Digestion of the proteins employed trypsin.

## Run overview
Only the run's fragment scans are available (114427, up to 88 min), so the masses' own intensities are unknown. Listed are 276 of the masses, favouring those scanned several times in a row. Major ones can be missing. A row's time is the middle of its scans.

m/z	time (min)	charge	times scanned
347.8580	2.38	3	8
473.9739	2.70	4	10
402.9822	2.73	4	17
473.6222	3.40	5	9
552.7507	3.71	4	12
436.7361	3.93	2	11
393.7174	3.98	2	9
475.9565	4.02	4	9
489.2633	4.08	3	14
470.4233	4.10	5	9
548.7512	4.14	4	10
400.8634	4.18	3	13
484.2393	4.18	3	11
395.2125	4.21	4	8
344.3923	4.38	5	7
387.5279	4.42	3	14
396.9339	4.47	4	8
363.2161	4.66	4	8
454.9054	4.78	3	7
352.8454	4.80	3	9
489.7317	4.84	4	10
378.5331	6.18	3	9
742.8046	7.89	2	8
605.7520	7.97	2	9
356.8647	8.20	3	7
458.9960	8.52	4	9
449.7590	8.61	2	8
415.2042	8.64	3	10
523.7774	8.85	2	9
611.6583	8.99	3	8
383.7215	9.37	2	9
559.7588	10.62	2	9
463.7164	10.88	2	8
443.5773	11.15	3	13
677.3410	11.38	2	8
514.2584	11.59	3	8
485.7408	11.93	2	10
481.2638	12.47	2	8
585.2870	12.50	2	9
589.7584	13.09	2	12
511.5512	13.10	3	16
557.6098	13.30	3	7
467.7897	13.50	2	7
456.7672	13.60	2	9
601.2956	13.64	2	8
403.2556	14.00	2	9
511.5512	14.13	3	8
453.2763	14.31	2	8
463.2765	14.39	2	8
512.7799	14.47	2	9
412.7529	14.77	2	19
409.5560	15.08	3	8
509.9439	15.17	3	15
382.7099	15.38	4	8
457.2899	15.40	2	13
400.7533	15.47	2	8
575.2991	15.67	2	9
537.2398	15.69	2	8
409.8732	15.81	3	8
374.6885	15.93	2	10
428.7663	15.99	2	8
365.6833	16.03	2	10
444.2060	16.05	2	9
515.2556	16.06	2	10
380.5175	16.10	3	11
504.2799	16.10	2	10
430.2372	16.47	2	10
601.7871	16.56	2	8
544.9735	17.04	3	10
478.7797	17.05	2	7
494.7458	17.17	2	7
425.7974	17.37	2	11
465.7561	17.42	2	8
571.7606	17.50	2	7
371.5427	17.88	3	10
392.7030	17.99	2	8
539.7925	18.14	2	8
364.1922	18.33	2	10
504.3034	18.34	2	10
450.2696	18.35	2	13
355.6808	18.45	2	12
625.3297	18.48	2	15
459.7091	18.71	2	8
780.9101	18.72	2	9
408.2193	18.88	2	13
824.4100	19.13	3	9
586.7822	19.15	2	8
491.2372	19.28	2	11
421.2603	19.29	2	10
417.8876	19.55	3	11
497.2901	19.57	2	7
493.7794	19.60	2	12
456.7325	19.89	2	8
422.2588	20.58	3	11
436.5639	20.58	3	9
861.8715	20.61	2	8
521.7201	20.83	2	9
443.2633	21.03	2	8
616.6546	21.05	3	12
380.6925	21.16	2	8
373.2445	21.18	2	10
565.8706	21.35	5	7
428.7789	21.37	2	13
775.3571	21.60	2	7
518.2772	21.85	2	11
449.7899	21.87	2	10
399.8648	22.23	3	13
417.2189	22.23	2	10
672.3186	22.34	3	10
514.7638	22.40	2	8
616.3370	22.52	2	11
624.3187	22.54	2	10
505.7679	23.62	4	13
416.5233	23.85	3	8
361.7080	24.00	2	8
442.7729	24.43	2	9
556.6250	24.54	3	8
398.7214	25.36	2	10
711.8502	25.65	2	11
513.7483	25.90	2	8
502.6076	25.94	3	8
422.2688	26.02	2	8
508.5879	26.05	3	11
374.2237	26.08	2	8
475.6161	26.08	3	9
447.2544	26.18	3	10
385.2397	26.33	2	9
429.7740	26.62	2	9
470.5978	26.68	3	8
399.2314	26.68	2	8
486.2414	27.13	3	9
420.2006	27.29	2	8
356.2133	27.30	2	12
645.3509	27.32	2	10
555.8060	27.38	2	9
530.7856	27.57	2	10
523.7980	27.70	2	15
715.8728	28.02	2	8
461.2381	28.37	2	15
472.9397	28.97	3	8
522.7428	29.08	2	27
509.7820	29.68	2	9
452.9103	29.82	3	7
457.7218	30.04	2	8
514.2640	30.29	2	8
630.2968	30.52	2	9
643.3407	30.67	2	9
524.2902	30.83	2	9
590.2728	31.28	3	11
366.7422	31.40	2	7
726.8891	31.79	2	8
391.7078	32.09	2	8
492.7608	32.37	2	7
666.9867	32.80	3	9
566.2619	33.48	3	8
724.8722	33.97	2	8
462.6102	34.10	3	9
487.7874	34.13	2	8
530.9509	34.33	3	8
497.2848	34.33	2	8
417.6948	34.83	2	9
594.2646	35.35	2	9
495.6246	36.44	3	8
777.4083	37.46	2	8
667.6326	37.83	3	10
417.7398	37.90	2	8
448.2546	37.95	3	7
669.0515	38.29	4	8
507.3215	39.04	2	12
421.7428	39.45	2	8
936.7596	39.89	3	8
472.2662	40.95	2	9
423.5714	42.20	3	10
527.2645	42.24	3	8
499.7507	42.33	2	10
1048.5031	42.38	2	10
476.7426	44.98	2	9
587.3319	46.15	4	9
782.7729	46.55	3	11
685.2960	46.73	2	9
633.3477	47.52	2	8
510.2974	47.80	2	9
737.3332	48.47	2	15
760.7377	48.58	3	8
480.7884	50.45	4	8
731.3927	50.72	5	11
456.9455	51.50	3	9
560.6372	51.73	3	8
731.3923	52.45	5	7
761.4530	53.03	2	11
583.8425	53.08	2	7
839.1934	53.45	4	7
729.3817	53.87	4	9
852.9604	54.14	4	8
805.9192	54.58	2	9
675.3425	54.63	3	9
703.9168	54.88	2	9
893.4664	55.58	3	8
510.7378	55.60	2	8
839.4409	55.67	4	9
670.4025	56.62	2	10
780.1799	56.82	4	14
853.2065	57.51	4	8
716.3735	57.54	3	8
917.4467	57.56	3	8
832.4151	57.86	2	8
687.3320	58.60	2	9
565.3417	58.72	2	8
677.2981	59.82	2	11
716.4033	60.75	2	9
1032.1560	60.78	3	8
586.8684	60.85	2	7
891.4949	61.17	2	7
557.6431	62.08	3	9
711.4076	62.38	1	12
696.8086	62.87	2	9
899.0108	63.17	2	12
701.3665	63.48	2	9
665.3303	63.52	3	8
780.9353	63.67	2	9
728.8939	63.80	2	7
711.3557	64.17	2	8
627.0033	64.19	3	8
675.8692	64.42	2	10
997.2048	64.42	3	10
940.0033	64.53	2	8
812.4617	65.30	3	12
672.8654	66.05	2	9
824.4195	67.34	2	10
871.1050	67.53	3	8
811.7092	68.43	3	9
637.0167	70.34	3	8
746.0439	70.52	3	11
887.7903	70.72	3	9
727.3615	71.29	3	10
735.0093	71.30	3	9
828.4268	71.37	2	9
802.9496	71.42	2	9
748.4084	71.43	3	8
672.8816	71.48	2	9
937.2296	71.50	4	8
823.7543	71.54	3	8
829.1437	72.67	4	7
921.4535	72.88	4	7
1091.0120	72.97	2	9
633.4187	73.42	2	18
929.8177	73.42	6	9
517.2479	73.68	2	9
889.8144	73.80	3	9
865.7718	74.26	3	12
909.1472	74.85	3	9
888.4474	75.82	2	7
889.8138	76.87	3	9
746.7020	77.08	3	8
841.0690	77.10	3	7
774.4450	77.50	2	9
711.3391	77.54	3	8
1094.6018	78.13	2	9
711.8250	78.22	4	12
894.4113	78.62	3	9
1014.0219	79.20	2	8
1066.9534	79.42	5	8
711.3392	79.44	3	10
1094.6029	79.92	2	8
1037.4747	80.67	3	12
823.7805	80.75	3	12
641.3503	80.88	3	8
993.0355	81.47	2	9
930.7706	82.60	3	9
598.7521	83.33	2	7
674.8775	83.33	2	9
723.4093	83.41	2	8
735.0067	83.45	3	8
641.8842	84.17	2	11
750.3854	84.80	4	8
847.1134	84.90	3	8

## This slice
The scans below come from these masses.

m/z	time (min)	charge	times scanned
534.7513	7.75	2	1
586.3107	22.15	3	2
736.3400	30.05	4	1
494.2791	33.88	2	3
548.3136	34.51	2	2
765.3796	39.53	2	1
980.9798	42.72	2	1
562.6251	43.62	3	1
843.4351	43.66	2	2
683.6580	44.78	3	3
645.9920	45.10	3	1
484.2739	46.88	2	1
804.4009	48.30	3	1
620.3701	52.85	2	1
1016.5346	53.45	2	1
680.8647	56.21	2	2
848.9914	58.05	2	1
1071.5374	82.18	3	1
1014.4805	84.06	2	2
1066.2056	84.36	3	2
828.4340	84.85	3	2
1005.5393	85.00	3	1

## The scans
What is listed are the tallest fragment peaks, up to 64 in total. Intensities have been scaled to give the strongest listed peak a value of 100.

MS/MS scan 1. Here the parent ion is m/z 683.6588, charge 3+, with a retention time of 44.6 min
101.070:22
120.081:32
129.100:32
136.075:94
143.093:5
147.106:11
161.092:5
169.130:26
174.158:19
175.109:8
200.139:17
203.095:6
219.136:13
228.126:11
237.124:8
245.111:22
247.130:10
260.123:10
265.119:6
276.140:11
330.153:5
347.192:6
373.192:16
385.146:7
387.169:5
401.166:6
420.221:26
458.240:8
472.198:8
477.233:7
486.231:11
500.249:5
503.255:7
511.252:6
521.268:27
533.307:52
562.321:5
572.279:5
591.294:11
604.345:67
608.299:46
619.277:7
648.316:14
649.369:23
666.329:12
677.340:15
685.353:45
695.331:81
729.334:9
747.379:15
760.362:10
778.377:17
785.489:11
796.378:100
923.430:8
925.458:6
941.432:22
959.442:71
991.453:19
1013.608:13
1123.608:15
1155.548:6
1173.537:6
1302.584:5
Ions assigned: {"y4": 420.221, "y5 +T": 521.268, "y6 +S": 608.299, "y7 +S": 695.331, "y8 +T": 796.378, "y9 +Y": 959.442, "y11 +DV": 1173.537, "y12 +E": 1302.584, "b3 +LMQ": 373.192, "b5 +FA": 591.294, "b6 +G": 648.316, "b7 +V": 747.379, "b9 +ED": 991.453, "y5-H2O": 503.255, "y9-H2O": 941.432, "int YT-CO": 237.124, "int YT": 265.119, "int GVED": 401.166, "Q immonium": 101.070, "F immonium": 120.081, "Y immonium": 136.075}
Peptide candidates:
1. LMQFAGVEDVYTSSTGSTR | secure

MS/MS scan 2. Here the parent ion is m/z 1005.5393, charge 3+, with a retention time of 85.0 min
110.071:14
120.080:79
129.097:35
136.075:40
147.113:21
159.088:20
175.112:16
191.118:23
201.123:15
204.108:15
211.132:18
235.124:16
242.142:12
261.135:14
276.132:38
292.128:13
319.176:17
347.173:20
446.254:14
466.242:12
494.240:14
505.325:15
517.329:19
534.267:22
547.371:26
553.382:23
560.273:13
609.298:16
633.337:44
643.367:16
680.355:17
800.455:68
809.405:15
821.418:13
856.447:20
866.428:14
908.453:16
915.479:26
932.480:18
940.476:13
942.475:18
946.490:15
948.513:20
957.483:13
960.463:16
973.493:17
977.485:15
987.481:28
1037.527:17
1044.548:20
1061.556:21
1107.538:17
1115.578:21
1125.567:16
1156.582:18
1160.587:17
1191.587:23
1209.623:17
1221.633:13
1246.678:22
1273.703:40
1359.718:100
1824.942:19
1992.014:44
Ions assigned: {"y1 +K": 147.113, "y4 +LEG": 446.254, "y8": 800.455, "y9 +D": 915.479, "y11 +IS": 1115.578, "y13 +PF": 1359.718, "y13++": 680.355, "y19": 1992.014, "b3 +AFG": 276.132, "b4 +A": 347.173, "b6 +YV": 609.298, "b8 +IW": 908.453, "y16-NH3++": 821.418, "y20-NH3++": 1044.548, "b17-H2O++": 940.476, "a2": 191.118, "a4": 319.176, "int IS": 201.123, "int GAY": 292.128, "H immonium": 110.071, "F immonium": 120.080, "Y immonium": 136.075, "W immonium": 159.088}
Peptide candidates:
1. AFGAYVIWIPHVEAVPFISDPSGILEGK isolated at M+2 | probable

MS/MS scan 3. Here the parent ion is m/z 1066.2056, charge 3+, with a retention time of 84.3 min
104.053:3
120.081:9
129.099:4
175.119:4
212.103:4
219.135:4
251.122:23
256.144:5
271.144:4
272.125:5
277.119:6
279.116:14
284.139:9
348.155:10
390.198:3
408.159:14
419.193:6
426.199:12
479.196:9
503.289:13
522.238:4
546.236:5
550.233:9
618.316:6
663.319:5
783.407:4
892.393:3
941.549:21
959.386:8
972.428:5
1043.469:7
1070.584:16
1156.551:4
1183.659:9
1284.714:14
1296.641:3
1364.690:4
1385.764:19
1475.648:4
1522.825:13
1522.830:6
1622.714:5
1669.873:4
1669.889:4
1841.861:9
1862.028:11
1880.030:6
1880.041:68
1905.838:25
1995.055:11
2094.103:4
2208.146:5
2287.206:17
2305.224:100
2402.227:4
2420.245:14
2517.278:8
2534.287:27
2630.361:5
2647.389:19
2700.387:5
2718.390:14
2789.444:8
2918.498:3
Ions assigned: {"y1 +R": 175.119, "y4 +ITN": 503.289, "y5 +D": 618.316, "y8 +PLL": 941.549, "y9 +E": 1070.584, "y10 +I": 1183.659, "y11 +T": 1284.714, "y12 +T": 1385.764, "y13 +H": 1522.825, "y14 +F": 1669.889, "y16 +PL": 1880.030, "y17 +D": 1995.055, "y19 +NV": 2208.146, "y20 +P": 2305.224, "y21 +D": 2420.245, "y22 +N": 2534.287, "y23 +L": 2647.389, "y24 +A": 2718.390, "y25 +A": 2789.444, "y26 +E": 2918.498, "b2 +MF": 279.116, "b3 +E": 408.159, "b4 +A": 479.196, "b5 +A": 550.233, "b6 +L": 663.319, "b8 +ND": 892.393, "y16-H2O": 1862.028, "y20-H2O": 2287.206, "y21-H2O": 2402.227, "y22-NH3": 2517.278, "y23-NH3": 2630.361, "y24-H2O": 2700.387, "a2": 251.122, "a5": 522.238, "int PN": 212.103, "int EAA": 272.125, "int FE": 277.119, "int FEA": 348.155, "int FEAA": 419.193, "int DPNV": 426.199, "M immonium": 104.053, "F immonium": 120.081}
Peptide candidates:
1. MFEAALNDPNVDPLFHTTIEPLLDITNR | secure
Likely also present: LLPWFDGM[Oxidation]LAADEEYFAK (2+), giving y8 972.428, y9 1043.469, y10 1156.551, y14 1622.714, y16 1905.838

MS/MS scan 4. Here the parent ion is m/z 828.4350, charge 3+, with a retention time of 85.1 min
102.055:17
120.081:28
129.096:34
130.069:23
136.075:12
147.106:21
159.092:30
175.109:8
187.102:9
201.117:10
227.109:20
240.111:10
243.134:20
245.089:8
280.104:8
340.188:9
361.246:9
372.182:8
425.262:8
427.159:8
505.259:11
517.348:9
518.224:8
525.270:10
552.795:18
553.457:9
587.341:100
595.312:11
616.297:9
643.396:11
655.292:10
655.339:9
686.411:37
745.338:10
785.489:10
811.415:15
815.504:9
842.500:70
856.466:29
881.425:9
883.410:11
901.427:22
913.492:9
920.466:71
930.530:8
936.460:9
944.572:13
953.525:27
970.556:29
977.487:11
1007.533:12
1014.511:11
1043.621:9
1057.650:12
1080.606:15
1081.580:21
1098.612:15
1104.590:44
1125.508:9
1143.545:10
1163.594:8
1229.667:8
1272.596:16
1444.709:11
Ions assigned: {"y3 +TIK": 361.246, "y5 +PE": 587.341, "y6 +V": 686.411, "y8 +GV": 842.500, "y9 +Q": 970.556, "y10 +Q": 1098.612, "b7": 616.297, "b8 +E": 745.338, "b10 +GV": 901.427, "b11 +I": 1014.511, "b12 +E": 1143.545, "b13 +E": 1272.596, "y9-NH3": 953.525, "y10-H2O": 1080.606, "b10-H2O": 883.410, "E immonium": 102.055}
Peptide candidates:
1. SSGVN[Deamidated]GIEGVIEEIQQGVVPETIK | probable

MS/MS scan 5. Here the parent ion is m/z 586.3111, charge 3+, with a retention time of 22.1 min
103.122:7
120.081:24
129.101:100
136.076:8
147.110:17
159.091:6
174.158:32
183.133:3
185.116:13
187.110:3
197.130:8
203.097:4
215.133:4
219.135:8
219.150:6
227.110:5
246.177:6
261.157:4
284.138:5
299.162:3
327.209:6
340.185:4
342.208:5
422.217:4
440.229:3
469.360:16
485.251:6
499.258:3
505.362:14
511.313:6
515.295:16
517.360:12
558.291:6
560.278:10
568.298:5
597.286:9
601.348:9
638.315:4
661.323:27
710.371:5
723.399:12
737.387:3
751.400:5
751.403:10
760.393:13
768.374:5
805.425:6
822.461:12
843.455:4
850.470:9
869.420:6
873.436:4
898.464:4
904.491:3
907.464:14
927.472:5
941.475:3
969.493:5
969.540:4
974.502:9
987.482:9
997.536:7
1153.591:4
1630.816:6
Ions assigned: {"y2 +NK": 261.157, "y5 +GNQ": 560.278, "y6 +T": 661.323, "y7 +V": 760.393, "y8 +F": 907.464, "b6": 638.315, "b7 +I": 751.400, "b8 +V": 850.470, "b9 +F": 997.536, "y1-H2O": 129.101, "y4-H2O": 485.251, "a9": 969.540, "F immonium": 120.081}
Peptide candidates:
1. PDAKPEIVFVTGNQNK | probable

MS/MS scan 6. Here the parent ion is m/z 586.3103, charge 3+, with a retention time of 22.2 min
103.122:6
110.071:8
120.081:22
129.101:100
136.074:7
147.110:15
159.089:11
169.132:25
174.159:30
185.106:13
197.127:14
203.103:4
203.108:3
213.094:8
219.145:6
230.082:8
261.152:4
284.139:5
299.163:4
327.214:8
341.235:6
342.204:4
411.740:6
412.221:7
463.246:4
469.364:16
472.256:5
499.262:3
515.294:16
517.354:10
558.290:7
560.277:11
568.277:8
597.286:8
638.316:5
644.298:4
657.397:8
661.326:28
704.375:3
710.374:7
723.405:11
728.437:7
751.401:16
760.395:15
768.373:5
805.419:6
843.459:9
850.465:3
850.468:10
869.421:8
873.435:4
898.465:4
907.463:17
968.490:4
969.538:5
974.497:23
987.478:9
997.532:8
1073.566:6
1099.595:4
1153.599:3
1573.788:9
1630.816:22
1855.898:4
Same precursor as scan 5 and at about the same time. The peaks in common include scan 5's b7, b8, b9, y2, y5, y6, y7 and y8.
Ions assigned: {"y1 +K": 147.110, "y2 +N": 261.152, "y5 +GNQ": 560.277, "y6 +T": 661.326, "y7 +V": 760.395, "y8 +F": 907.463, "b4": 412.221, "b6 +PE": 638.316, "b7 +I": 751.401, "b8 +V": 850.468, "b9 +F": 997.532, "b9++": 499.262, "y1-H2O": 129.101, "y6-NH3": 644.298, "a7": 723.405, "a9": 969.538, "int EIV": 342.204, "F immonium": 120.081}
Peptide candidates:
1. PDAKPEIVFVTGNQNK | secure

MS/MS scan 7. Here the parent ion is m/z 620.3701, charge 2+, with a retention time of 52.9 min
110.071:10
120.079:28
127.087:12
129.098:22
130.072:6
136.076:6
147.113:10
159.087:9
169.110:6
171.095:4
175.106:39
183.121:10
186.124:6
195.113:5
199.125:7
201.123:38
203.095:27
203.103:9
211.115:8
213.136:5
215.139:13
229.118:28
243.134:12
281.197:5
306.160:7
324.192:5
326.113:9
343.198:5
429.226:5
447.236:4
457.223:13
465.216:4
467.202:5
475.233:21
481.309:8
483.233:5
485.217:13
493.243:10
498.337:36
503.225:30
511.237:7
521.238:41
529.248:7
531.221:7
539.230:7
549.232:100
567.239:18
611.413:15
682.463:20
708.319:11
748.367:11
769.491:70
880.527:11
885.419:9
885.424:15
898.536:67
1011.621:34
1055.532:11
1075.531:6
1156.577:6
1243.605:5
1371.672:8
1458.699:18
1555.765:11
Ions assigned: {"y4": 498.337, "y5 +L": 611.413, "y6 +A": 682.463, "y7 +S": 769.491, "y8 +E": 898.536, "y9 +I": 1011.621, "b2 +EV": 229.118, "y4-NH3": 481.309, "y8-H2O": 880.527, "b3-H2O": 324.192, "a2": 201.123}
Peptide candidates:
1. EVIESALPLLR | secure
Likely also present: AMVPSGASTGIHEALEMR (3+), giving y2 306.160, y6 748.367, y7 885.424, y9 1055.532, y10 1156.577, y11 1243.605, y13 1371.672, y14 1458.699

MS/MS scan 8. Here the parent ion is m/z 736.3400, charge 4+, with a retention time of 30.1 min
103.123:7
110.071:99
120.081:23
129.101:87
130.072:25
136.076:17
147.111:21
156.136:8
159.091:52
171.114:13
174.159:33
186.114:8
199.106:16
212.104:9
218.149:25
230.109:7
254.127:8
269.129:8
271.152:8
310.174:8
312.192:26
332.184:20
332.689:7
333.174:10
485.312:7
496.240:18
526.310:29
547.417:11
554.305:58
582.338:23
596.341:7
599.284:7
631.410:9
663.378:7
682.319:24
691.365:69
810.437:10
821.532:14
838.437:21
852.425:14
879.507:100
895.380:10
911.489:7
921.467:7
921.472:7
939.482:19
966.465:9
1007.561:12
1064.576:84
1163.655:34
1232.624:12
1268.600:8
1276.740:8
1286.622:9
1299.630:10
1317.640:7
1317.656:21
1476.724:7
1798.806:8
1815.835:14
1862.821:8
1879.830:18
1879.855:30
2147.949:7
Ions assigned: {"y1 +K": 147.111, "y2 +A": 218.149, "y3 +D": 333.174, "y4 +Y": 496.240, "y5 +W": 682.319, "y7 +GL": 852.425, "y8 +N": 966.465, "b2 +NR": 271.152, "b5 +PSV": 554.305, "b6 +H": 691.365, "b7 +F": 838.437, "b8 +T": 939.482, "b12": 1317.640, "b16": 1879.830, "b19 +PNG": 2147.949, "y1-H2O": 129.101, "b2-NH3": 254.127, "b8-H2O": 921.467, "b12-H2O": 1299.630, "b16-CH4SO": 1815.835, "b16-NH3": 1862.821, "a5": 526.310, "a7": 810.437, "a8": 911.489, "int GL": 171.114, "int TP": 199.106, "int PN": 212.104, "H immonium": 110.071, "F immonium": 120.081, "Y immonium": 136.076, "W immonium": 159.091}
Peptide candidates:
1. NRPSVHFTPSHGWM[Oxidation]NDPNGLWYDAK | probable
2. NRPSVHFTPSHGW[Oxidation]MNDPNGLWYDAK | outside chance

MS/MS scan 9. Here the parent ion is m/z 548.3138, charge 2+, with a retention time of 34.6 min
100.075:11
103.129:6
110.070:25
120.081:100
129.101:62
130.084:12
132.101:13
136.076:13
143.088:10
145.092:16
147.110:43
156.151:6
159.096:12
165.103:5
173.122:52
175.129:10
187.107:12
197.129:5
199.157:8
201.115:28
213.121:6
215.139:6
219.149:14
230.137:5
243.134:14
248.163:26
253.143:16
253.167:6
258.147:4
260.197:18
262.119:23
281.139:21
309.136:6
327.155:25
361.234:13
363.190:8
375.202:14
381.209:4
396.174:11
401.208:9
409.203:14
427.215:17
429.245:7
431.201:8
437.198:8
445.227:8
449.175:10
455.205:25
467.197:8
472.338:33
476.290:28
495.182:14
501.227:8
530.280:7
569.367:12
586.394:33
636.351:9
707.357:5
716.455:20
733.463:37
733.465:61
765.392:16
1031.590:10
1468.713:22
Ions assigned: no assignments
Peptide candidates: no confident match

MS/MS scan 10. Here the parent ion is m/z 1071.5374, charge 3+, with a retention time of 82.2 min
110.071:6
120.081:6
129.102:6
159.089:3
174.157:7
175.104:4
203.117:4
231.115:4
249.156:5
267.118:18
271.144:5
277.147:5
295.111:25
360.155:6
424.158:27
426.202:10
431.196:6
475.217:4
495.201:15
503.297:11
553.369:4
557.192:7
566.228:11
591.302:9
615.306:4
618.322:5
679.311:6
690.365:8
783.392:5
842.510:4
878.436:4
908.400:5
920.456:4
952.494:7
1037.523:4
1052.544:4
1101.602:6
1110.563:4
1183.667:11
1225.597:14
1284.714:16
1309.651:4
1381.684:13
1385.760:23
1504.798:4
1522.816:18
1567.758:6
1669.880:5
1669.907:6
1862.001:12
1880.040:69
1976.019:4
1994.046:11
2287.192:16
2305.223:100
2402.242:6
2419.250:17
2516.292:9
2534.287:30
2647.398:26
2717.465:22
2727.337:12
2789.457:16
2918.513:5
Against scan 3, the neutral mass is about 16.00 Da heavier. Shared peaks include scan 3's y13, y14, y16, y20, y22, y23, y25 and y26. Shifted by that mass: scan 3's b2 to 295.111, b3 to 424.158, b5 to 566.228, b6 to 679.311, b8 to 908.400.
Ions assigned: {"y4": 503.297, "y5 +D": 618.322, "y10": 1183.667, "y11 +T": 1284.714, "y12 +T": 1385.760, "y13 +H": 1522.816, "y14 +F": 1669.880, "y16 +PL": 1880.040, "y20": 2305.223, "y22 +ND": 2534.287, "y23 +L": 2647.398, "y25 +AA": 2789.457, "y26 +E": 2918.513, "b2 +M[Oxidation]F": 295.111, "b3 +E": 424.158, "b5 +AA": 566.228, "b6 +L": 679.311, "b8 +ND": 908.400, "y13-H2O": 1504.798, "y16-H2O": 1862.001, "y20-H2O": 2287.192, "y21-H2O": 2402.242, "y22-H2O": 2516.292, "b2-CH4SO": 231.115, "b3-CH4SO": 360.155, "b4-CH4SO": 431.196, "a2": 267.118, "int DPNV": 426.202, "H immonium": 110.071, "F immonium": 120.081}
Peptide candidates:
1. M[Oxidation]FEAALNDPNVDPLFHTTIEPLLDITNR | probable

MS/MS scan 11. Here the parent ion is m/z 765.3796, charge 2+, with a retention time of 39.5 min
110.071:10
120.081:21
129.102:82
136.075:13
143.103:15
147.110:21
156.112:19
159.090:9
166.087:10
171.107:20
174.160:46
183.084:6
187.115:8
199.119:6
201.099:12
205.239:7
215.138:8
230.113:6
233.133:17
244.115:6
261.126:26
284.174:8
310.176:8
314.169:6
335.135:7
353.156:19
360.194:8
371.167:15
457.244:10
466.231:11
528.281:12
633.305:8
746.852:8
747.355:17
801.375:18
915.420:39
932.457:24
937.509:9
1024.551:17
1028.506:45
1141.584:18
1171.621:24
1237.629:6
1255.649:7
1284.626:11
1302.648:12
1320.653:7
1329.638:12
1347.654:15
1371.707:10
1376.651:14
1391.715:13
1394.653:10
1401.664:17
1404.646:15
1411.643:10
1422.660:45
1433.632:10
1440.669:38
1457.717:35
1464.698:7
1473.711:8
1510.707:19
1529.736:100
Ions assigned: {"y1 +K": 147.110, "y2 +Y": 310.176, "y3 +F": 457.244, "y4 +A": 528.281, "y7 +TGD": 801.375, "y8 +N": 915.420, "y9 +L": 1028.506, "y10 +L": 1141.584, "y1-H2O": 129.102, "parent": 1529.736, "F immonium": 120.081, "Y immonium": 136.075}
Peptide candidates:
1. EASTLLNTGDAFYK | secure

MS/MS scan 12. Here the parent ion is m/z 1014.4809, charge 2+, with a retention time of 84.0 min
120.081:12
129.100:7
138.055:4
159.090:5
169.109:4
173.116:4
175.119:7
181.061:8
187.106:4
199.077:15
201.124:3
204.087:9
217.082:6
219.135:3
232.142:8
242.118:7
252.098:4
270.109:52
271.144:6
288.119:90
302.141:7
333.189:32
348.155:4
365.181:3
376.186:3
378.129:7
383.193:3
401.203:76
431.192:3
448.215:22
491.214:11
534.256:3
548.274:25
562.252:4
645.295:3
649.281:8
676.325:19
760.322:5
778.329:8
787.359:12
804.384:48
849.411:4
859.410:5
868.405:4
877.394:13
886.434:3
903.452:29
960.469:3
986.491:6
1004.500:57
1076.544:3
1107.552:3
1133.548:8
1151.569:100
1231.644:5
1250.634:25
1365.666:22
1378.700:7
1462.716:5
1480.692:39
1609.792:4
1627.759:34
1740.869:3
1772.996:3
Ions assigned: {"y1 +R": 175.119, "y2 +G": 232.142, "y3 +T": 333.189, "y4 +D": 448.215, "y6 +EV": 676.325, "y7 +Q": 804.384, "y8 +V": 903.452, "y9 +T": 1004.500, "y10 +F": 1151.569, "y11 +V": 1250.634, "y12 +D": 1365.666, "y13 +D": 1480.692, "y14 +F": 1627.759, "b2 +[Acetyl]-SS": 217.082, "b3 +A": 288.119, "b4 +L": 401.203, "b5 +F": 548.274, "b7 +DD": 778.329, "b8 +V": 877.394, "y4-NH3": 431.192, "y7-NH3": 787.359, "y8-NH3": 886.434, "y9-H2O": 986.491, "b3-H2O": 270.109, "b4-H2O": 383.193, "b6-H2O": 645.295, "b7-H2O": 760.322, "int TV": 201.124, "int LFD": 376.186, "int FDD": 378.129, "int LFDD": 491.214, "F immonium": 120.081}
Peptide candidates:
1. [Acetyl]-SSALFDDVFTVQEVDTGR | secure

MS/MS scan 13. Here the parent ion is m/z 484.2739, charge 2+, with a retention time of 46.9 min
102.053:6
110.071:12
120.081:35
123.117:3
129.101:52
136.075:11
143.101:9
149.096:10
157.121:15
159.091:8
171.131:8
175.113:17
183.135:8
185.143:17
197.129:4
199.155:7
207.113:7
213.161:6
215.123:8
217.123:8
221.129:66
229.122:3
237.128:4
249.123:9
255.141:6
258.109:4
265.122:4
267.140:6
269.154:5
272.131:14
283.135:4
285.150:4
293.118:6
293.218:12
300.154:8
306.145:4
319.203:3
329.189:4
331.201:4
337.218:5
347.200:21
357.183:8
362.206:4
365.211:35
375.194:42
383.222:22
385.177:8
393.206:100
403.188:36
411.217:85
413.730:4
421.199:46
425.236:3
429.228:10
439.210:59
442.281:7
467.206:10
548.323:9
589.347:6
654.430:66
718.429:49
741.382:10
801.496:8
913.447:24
Ions assigned: no assignments
Peptide candidates: unassigned

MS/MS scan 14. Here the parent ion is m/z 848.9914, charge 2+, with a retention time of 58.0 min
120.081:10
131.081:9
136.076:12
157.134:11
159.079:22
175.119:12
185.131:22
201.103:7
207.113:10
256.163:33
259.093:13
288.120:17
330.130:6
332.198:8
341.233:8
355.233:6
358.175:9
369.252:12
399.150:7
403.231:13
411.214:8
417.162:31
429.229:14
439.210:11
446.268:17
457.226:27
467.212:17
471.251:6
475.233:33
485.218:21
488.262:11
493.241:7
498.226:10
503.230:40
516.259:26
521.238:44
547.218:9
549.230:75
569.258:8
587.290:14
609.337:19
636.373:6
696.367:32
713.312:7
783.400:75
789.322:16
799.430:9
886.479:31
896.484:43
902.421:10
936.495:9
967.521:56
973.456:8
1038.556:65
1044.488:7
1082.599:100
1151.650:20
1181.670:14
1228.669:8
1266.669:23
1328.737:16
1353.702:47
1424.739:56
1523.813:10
Ions assigned: {"y8": 886.479, "y10 +PV": 1082.599, "y11 +V": 1181.670, "y12 +F": 1328.737, "b2 +AL": 185.131, "b3 +A": 256.163, "b4 +I": 369.252, "a2": 157.134, "int AIF": 332.198, "F immonium": 120.081, "Y immonium": 136.076}
Peptide candidates:
1. ALAIFVPVPSLAAYHK | probable

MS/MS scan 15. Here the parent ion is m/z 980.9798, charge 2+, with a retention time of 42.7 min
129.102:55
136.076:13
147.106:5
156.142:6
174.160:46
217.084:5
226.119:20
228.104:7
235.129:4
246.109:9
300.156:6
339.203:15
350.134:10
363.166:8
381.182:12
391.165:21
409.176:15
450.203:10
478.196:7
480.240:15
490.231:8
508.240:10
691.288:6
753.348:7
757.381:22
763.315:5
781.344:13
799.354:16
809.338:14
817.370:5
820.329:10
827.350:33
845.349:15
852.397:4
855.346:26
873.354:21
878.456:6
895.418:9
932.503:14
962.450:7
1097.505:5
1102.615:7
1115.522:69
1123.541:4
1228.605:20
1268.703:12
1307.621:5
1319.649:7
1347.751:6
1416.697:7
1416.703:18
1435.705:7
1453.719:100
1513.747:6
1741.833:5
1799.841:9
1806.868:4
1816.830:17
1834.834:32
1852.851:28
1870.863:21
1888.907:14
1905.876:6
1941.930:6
Ions assigned: {"y6": 691.288, "y7 +E": 820.329, "y10 +PVV": 1115.522, "y11 +L": 1228.605, "y13 +PQ": 1453.719, "b3 +TGS": 246.109, "b4 +Y": 409.176, "b5 +V": 508.240, "y1-H2O": 129.102, "y10-H2O": 1097.505, "y13-H2O": 1435.705, "b4-H2O": 391.165, "b5-H2O": 490.231, "int PQL": 339.203, "Y immonium": 136.076}
Peptide candidates:
1. TGSYVPQLPVVEDEEGNK | probable

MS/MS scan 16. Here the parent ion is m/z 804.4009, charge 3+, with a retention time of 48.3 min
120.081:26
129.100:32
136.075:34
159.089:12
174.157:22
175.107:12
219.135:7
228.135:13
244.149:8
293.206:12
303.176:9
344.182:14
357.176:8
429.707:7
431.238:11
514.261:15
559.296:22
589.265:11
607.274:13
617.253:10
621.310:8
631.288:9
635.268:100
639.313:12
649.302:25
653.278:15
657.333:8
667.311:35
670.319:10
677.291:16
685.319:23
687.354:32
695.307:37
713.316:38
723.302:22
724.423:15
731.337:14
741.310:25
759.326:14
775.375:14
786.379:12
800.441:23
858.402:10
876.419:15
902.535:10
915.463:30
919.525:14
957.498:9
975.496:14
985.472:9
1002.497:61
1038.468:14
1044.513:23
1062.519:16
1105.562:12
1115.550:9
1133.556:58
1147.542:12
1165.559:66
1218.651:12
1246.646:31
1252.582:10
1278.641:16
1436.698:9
Ions assigned: {"y2 +QR": 303.176, "y3 +Q": 431.238, "y4 +Q": 559.296, "y5 +Q": 687.354, "y5++": 344.182, "y6 +L": 800.441, "y7 +D": 915.463, "y8 +S": 1002.497, "y9 +Y": 1165.559, "y10 +I": 1278.641, "y12 +SA": 1436.698, "b4": 514.261, "b6 +NF": 775.375, "b7 +T": 876.419, "b8 +V": 975.496, "b9 +S": 1062.519, "b10 +A": 1133.556, "b11 +I": 1246.646, "y5-NH3": 670.319, "y8-NH3": 985.472, "y9-H2O": 1147.542, "b7-H2O": 858.402, "b7-H2O++": 429.707, "b9-H2O": 1044.513, "b10-H2O": 1115.550, "a10": 1105.562, "a11": 1218.651, "int DLQ": 357.176, "F immonium": 120.081, "Y immonium": 136.075}
Peptide candidates:
1. LREN[Deamidated]NFTVSAIYSDLQQQQR | probable
2. LRENN[Deamidated]FTVSAIYSDLQQQQR | outside chance

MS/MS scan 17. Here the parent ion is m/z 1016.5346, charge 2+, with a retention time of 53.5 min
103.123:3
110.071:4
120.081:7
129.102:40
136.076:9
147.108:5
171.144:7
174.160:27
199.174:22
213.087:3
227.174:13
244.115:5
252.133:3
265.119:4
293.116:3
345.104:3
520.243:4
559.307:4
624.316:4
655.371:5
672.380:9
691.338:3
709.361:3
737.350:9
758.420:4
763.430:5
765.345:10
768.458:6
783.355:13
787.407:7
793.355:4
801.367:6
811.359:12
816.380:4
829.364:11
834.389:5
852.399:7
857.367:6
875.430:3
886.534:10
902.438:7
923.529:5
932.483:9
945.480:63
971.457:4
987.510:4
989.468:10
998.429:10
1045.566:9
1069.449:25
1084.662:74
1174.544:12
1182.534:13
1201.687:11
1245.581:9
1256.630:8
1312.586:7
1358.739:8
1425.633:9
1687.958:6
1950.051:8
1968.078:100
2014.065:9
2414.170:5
Ions assigned: no assignments
Peptide candidates: none found

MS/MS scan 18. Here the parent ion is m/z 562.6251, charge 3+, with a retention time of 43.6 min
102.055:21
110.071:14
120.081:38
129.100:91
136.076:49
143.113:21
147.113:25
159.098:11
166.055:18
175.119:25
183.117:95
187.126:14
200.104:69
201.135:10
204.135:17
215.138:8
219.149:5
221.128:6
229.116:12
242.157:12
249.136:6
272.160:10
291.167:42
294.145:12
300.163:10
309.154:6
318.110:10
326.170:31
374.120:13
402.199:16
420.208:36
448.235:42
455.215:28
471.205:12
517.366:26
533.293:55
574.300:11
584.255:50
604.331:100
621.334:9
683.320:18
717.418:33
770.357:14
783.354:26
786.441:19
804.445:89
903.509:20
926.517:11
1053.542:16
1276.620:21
Ions assigned: {"y1 +K": 147.113, "y2 +G": 204.135, "y3 +S": 291.167, "y4 +E": 420.208, "y5 +I": 533.293, "y6 +A": 604.331, "y7 +L": 717.418, "y8 +S": 804.445, "y9 +V": 903.509, "y12 +DEE": 1276.620, "b2 +AQ": 200.104, "b7": 783.354, "y4-H2O": 402.199, "y8-H2O": 786.441, "int SLA": 272.160, "int PID": 326.170, "int DEE": 374.120, "int PIDE": 455.215, "int PIDEE": 584.255, "E immonium": 102.055}
Peptide candidates:
1. AQPIDEEVSLAIESGK | secure

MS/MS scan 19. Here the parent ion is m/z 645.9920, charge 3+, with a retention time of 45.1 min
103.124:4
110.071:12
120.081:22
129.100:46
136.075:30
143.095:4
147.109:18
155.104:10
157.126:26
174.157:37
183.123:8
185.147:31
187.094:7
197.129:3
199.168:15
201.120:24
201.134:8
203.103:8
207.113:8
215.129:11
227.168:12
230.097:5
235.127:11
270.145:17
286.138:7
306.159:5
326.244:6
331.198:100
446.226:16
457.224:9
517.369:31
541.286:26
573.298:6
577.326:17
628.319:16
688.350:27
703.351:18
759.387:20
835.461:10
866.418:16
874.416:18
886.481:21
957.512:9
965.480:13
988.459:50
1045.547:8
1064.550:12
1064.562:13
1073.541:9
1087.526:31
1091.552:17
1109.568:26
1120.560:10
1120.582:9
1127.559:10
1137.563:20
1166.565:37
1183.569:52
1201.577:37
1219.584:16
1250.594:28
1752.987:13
Ions assigned: {"y5": 541.286, "y6 +F": 688.350, "y7 +A": 759.387, "y8 +D": 874.416, "y9 +N": 988.459, "y10 +V": 1087.526, "y11 +Y": 1250.594, "b2 +LS": 201.120, "b3-H2O": 270.145, "int ADV": 286.138, "H immonium": 110.071, "F immonium": 120.081, "Y immonium": 136.075}
Peptide candidates:
1. LSSLADVYVNDAFGTAHR | probable

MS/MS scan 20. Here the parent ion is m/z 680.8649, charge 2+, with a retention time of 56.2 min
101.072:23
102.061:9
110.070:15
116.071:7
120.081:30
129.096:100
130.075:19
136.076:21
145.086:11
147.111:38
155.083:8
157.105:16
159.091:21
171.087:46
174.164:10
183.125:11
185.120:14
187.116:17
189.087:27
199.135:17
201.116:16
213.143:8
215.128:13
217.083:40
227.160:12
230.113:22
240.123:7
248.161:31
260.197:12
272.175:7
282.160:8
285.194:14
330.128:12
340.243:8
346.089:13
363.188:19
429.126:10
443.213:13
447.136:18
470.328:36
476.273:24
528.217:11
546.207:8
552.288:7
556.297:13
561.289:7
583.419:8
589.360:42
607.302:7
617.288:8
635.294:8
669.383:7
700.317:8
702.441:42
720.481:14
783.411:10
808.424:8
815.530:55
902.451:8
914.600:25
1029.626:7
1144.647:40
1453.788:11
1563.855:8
Ions assigned: {"y1 +K": 147.111, "y2 +T": 248.161, "y3 +D": 363.188, "y4 +L": 476.273, "y5 +I": 589.360, "y6 +I": 702.441, "y7 +L": 815.530, "y8 +V": 914.600, "y9 +D": 1029.626, "y10 +N[Deamidated]": 1144.647, "b2 +TD": 217.083, "b4 +N[Deamidated]D": 447.136, "b5 +V": 546.207, "b4-H2O": 429.126, "a2": 189.087, "int N[Deamidated]DV": 330.128, "int DN[Deamidated]D": 346.089, "int N[Deamidated]DVL": 443.213}
Peptide candidates:
1. TDN[Deamidated]DVLIILDTK | secure

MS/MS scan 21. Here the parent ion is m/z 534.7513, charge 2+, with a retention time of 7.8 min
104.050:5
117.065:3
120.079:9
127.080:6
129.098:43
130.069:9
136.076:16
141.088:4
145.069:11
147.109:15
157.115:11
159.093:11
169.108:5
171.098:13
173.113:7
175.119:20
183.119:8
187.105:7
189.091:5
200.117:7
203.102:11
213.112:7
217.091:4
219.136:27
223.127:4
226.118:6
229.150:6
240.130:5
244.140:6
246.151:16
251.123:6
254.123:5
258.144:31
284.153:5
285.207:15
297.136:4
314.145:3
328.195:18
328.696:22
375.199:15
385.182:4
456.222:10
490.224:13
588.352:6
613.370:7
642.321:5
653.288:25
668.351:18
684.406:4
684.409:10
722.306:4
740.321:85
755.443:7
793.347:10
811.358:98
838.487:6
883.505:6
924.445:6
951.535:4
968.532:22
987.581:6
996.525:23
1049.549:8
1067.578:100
Ions assigned: {"y1 +R": 175.119, "y3 +EA": 375.199, "y4 +D": 490.224, "y5 +Y": 653.288, "y6 +S": 740.321, "y7 +A": 811.358, "y8 +L": 924.445, "b3 +SGL": 258.144, "y6-H2O": 722.306, "y7-H2O": 793.347, "a2": 117.065, "Y immonium": 136.076}
Peptide candidates:
1. SGLASYDEAR | secure

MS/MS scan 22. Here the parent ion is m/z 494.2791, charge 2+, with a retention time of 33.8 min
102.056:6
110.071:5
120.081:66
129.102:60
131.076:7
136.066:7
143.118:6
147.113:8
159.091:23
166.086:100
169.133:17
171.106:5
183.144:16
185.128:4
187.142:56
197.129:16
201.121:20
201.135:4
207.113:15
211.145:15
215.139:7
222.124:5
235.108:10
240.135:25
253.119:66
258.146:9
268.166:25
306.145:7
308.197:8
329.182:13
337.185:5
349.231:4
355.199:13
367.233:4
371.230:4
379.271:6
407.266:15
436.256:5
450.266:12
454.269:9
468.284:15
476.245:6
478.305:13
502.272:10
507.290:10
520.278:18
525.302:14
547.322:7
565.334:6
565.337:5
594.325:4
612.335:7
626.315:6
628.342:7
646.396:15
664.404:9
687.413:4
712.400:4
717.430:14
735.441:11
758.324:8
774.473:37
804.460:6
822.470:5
Ions assigned: {"y1 +F": 166.086, "y2 +S": 253.119, "y5 +PVA": 520.278, "b2 +EK": 258.146, "b3 +P": 355.199, "b4 +L": 468.284, "b5 +P": 565.334, "b6 +V": 664.404, "b7 +A": 735.441, "b8 +S": 822.470, "y2-H2O": 235.108, "y3-H2O": 306.145, "y5-H2O": 502.272, "y7-H2O": 712.400, "b2-H2O": 240.135, "b3-H2O": 337.185, "b4-H2O": 450.266, "b5-H2O": 547.322, "b6-H2O": 646.396, "b7-H2O": 717.430, "b8-H2O": 804.460, "a1": 102.056, "int PV-CO": 169.133, "int PV": 197.129, "int PL": 211.145, "int PVA": 268.166, "int PLP": 308.197, "int PLPV": 407.266, "int PLPVA": 478.305, "int PLPVAS": 565.337, "F immonium": 120.081}
Peptide candidates:
1. EKPLPVASF | secure

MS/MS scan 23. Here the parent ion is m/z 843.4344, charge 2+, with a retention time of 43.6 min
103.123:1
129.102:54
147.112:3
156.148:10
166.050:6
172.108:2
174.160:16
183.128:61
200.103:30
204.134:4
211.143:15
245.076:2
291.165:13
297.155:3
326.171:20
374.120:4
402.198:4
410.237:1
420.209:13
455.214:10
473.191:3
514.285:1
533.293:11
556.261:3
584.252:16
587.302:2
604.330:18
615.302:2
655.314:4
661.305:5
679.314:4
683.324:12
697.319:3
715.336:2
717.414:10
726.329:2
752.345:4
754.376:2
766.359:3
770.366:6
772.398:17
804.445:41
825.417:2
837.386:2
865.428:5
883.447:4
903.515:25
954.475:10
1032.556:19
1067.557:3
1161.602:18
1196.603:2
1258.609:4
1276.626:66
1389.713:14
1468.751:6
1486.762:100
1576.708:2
Same neutral mass as scan 18, at another charge and at about the same time. The peaks in common include scan 18's y3, y4, y5, y6, y7, y8, y9 and y12.
Ions assigned: {"y1 +K": 147.112, "y2 +G": 204.134, "y3 +S": 291.165, "y4 +E": 420.209, "y5 +I": 533.293, "y6 +A": 604.330, "y7 +L": 717.414, "y8 +S": 804.445, "y9 +V": 903.515, "y10 +E": 1032.556, "y11 +E": 1161.602, "y12 +D": 1276.626, "y13 +I": 1389.713, "y14 +P": 1486.762, "b2 +AQ": 200.103, "b3 +P": 297.155, "b4 +I": 410.237, "y1-H2O": 129.102, "y4-H2O": 402.198, "y6-NH3": 587.302, "y12-H2O": 1258.609, "y14-H2O": 1468.751, "a2": 172.108, "int PI": 211.143, "int DE": 245.076, "int PID": 326.171, "int DEE": 374.120, "int PIDE": 455.214, "int DEEV": 473.191, "int PIDEE": 584.252, "int PIDEEV": 683.324}
Peptide candidates:
1. AQPIDEEVSLAIESGK | secure

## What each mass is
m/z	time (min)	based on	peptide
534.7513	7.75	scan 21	SGLASYDEAR
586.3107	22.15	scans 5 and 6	PDAKPEIVFVTGNQNK
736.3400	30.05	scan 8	NRPSVHFTPSHGWM[Oxidation]NDPNGLWYDAK (site uncertain)
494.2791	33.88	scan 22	EKPLPVASF
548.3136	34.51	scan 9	not assigned
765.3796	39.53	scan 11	EASTLLNTGDAFYK
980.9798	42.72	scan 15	TGSYVPQLPVVEDEEGNK
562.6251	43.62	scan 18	AQPIDEEVSLAIESGK
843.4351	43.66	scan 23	AQPIDEEVSLAIESGK
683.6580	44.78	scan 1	LMQFAGVEDVYTSSTGSTR
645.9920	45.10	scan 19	LSSLADVYVNDAFGTAHR
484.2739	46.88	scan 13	not assigned
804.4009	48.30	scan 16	LREN[Deamidated]NFTVSAIYSDLQQQQR (site uncertain)
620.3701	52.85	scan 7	EVIESALPLLR
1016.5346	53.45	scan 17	not assigned
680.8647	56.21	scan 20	TDN[Deamidated]DVLIILDTK
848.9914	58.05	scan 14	ALAIFVPVPSLAAYHK
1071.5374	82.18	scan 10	M[Oxidation]FEAALNDPNVDPLFHTTIEPLLDITNR
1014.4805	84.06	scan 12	[Acetyl]-SSALFDDVFTVQEVDTGR
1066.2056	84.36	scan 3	MFEAALNDPNVDPLFHTTIEPLLDITNR
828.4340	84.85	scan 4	SSGVN[Deamidated]GIEGVIEEIQQGVVPETIK
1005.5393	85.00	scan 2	AFGAYVIWIPHVEAVPFISDPSGILEGK isolated at M+2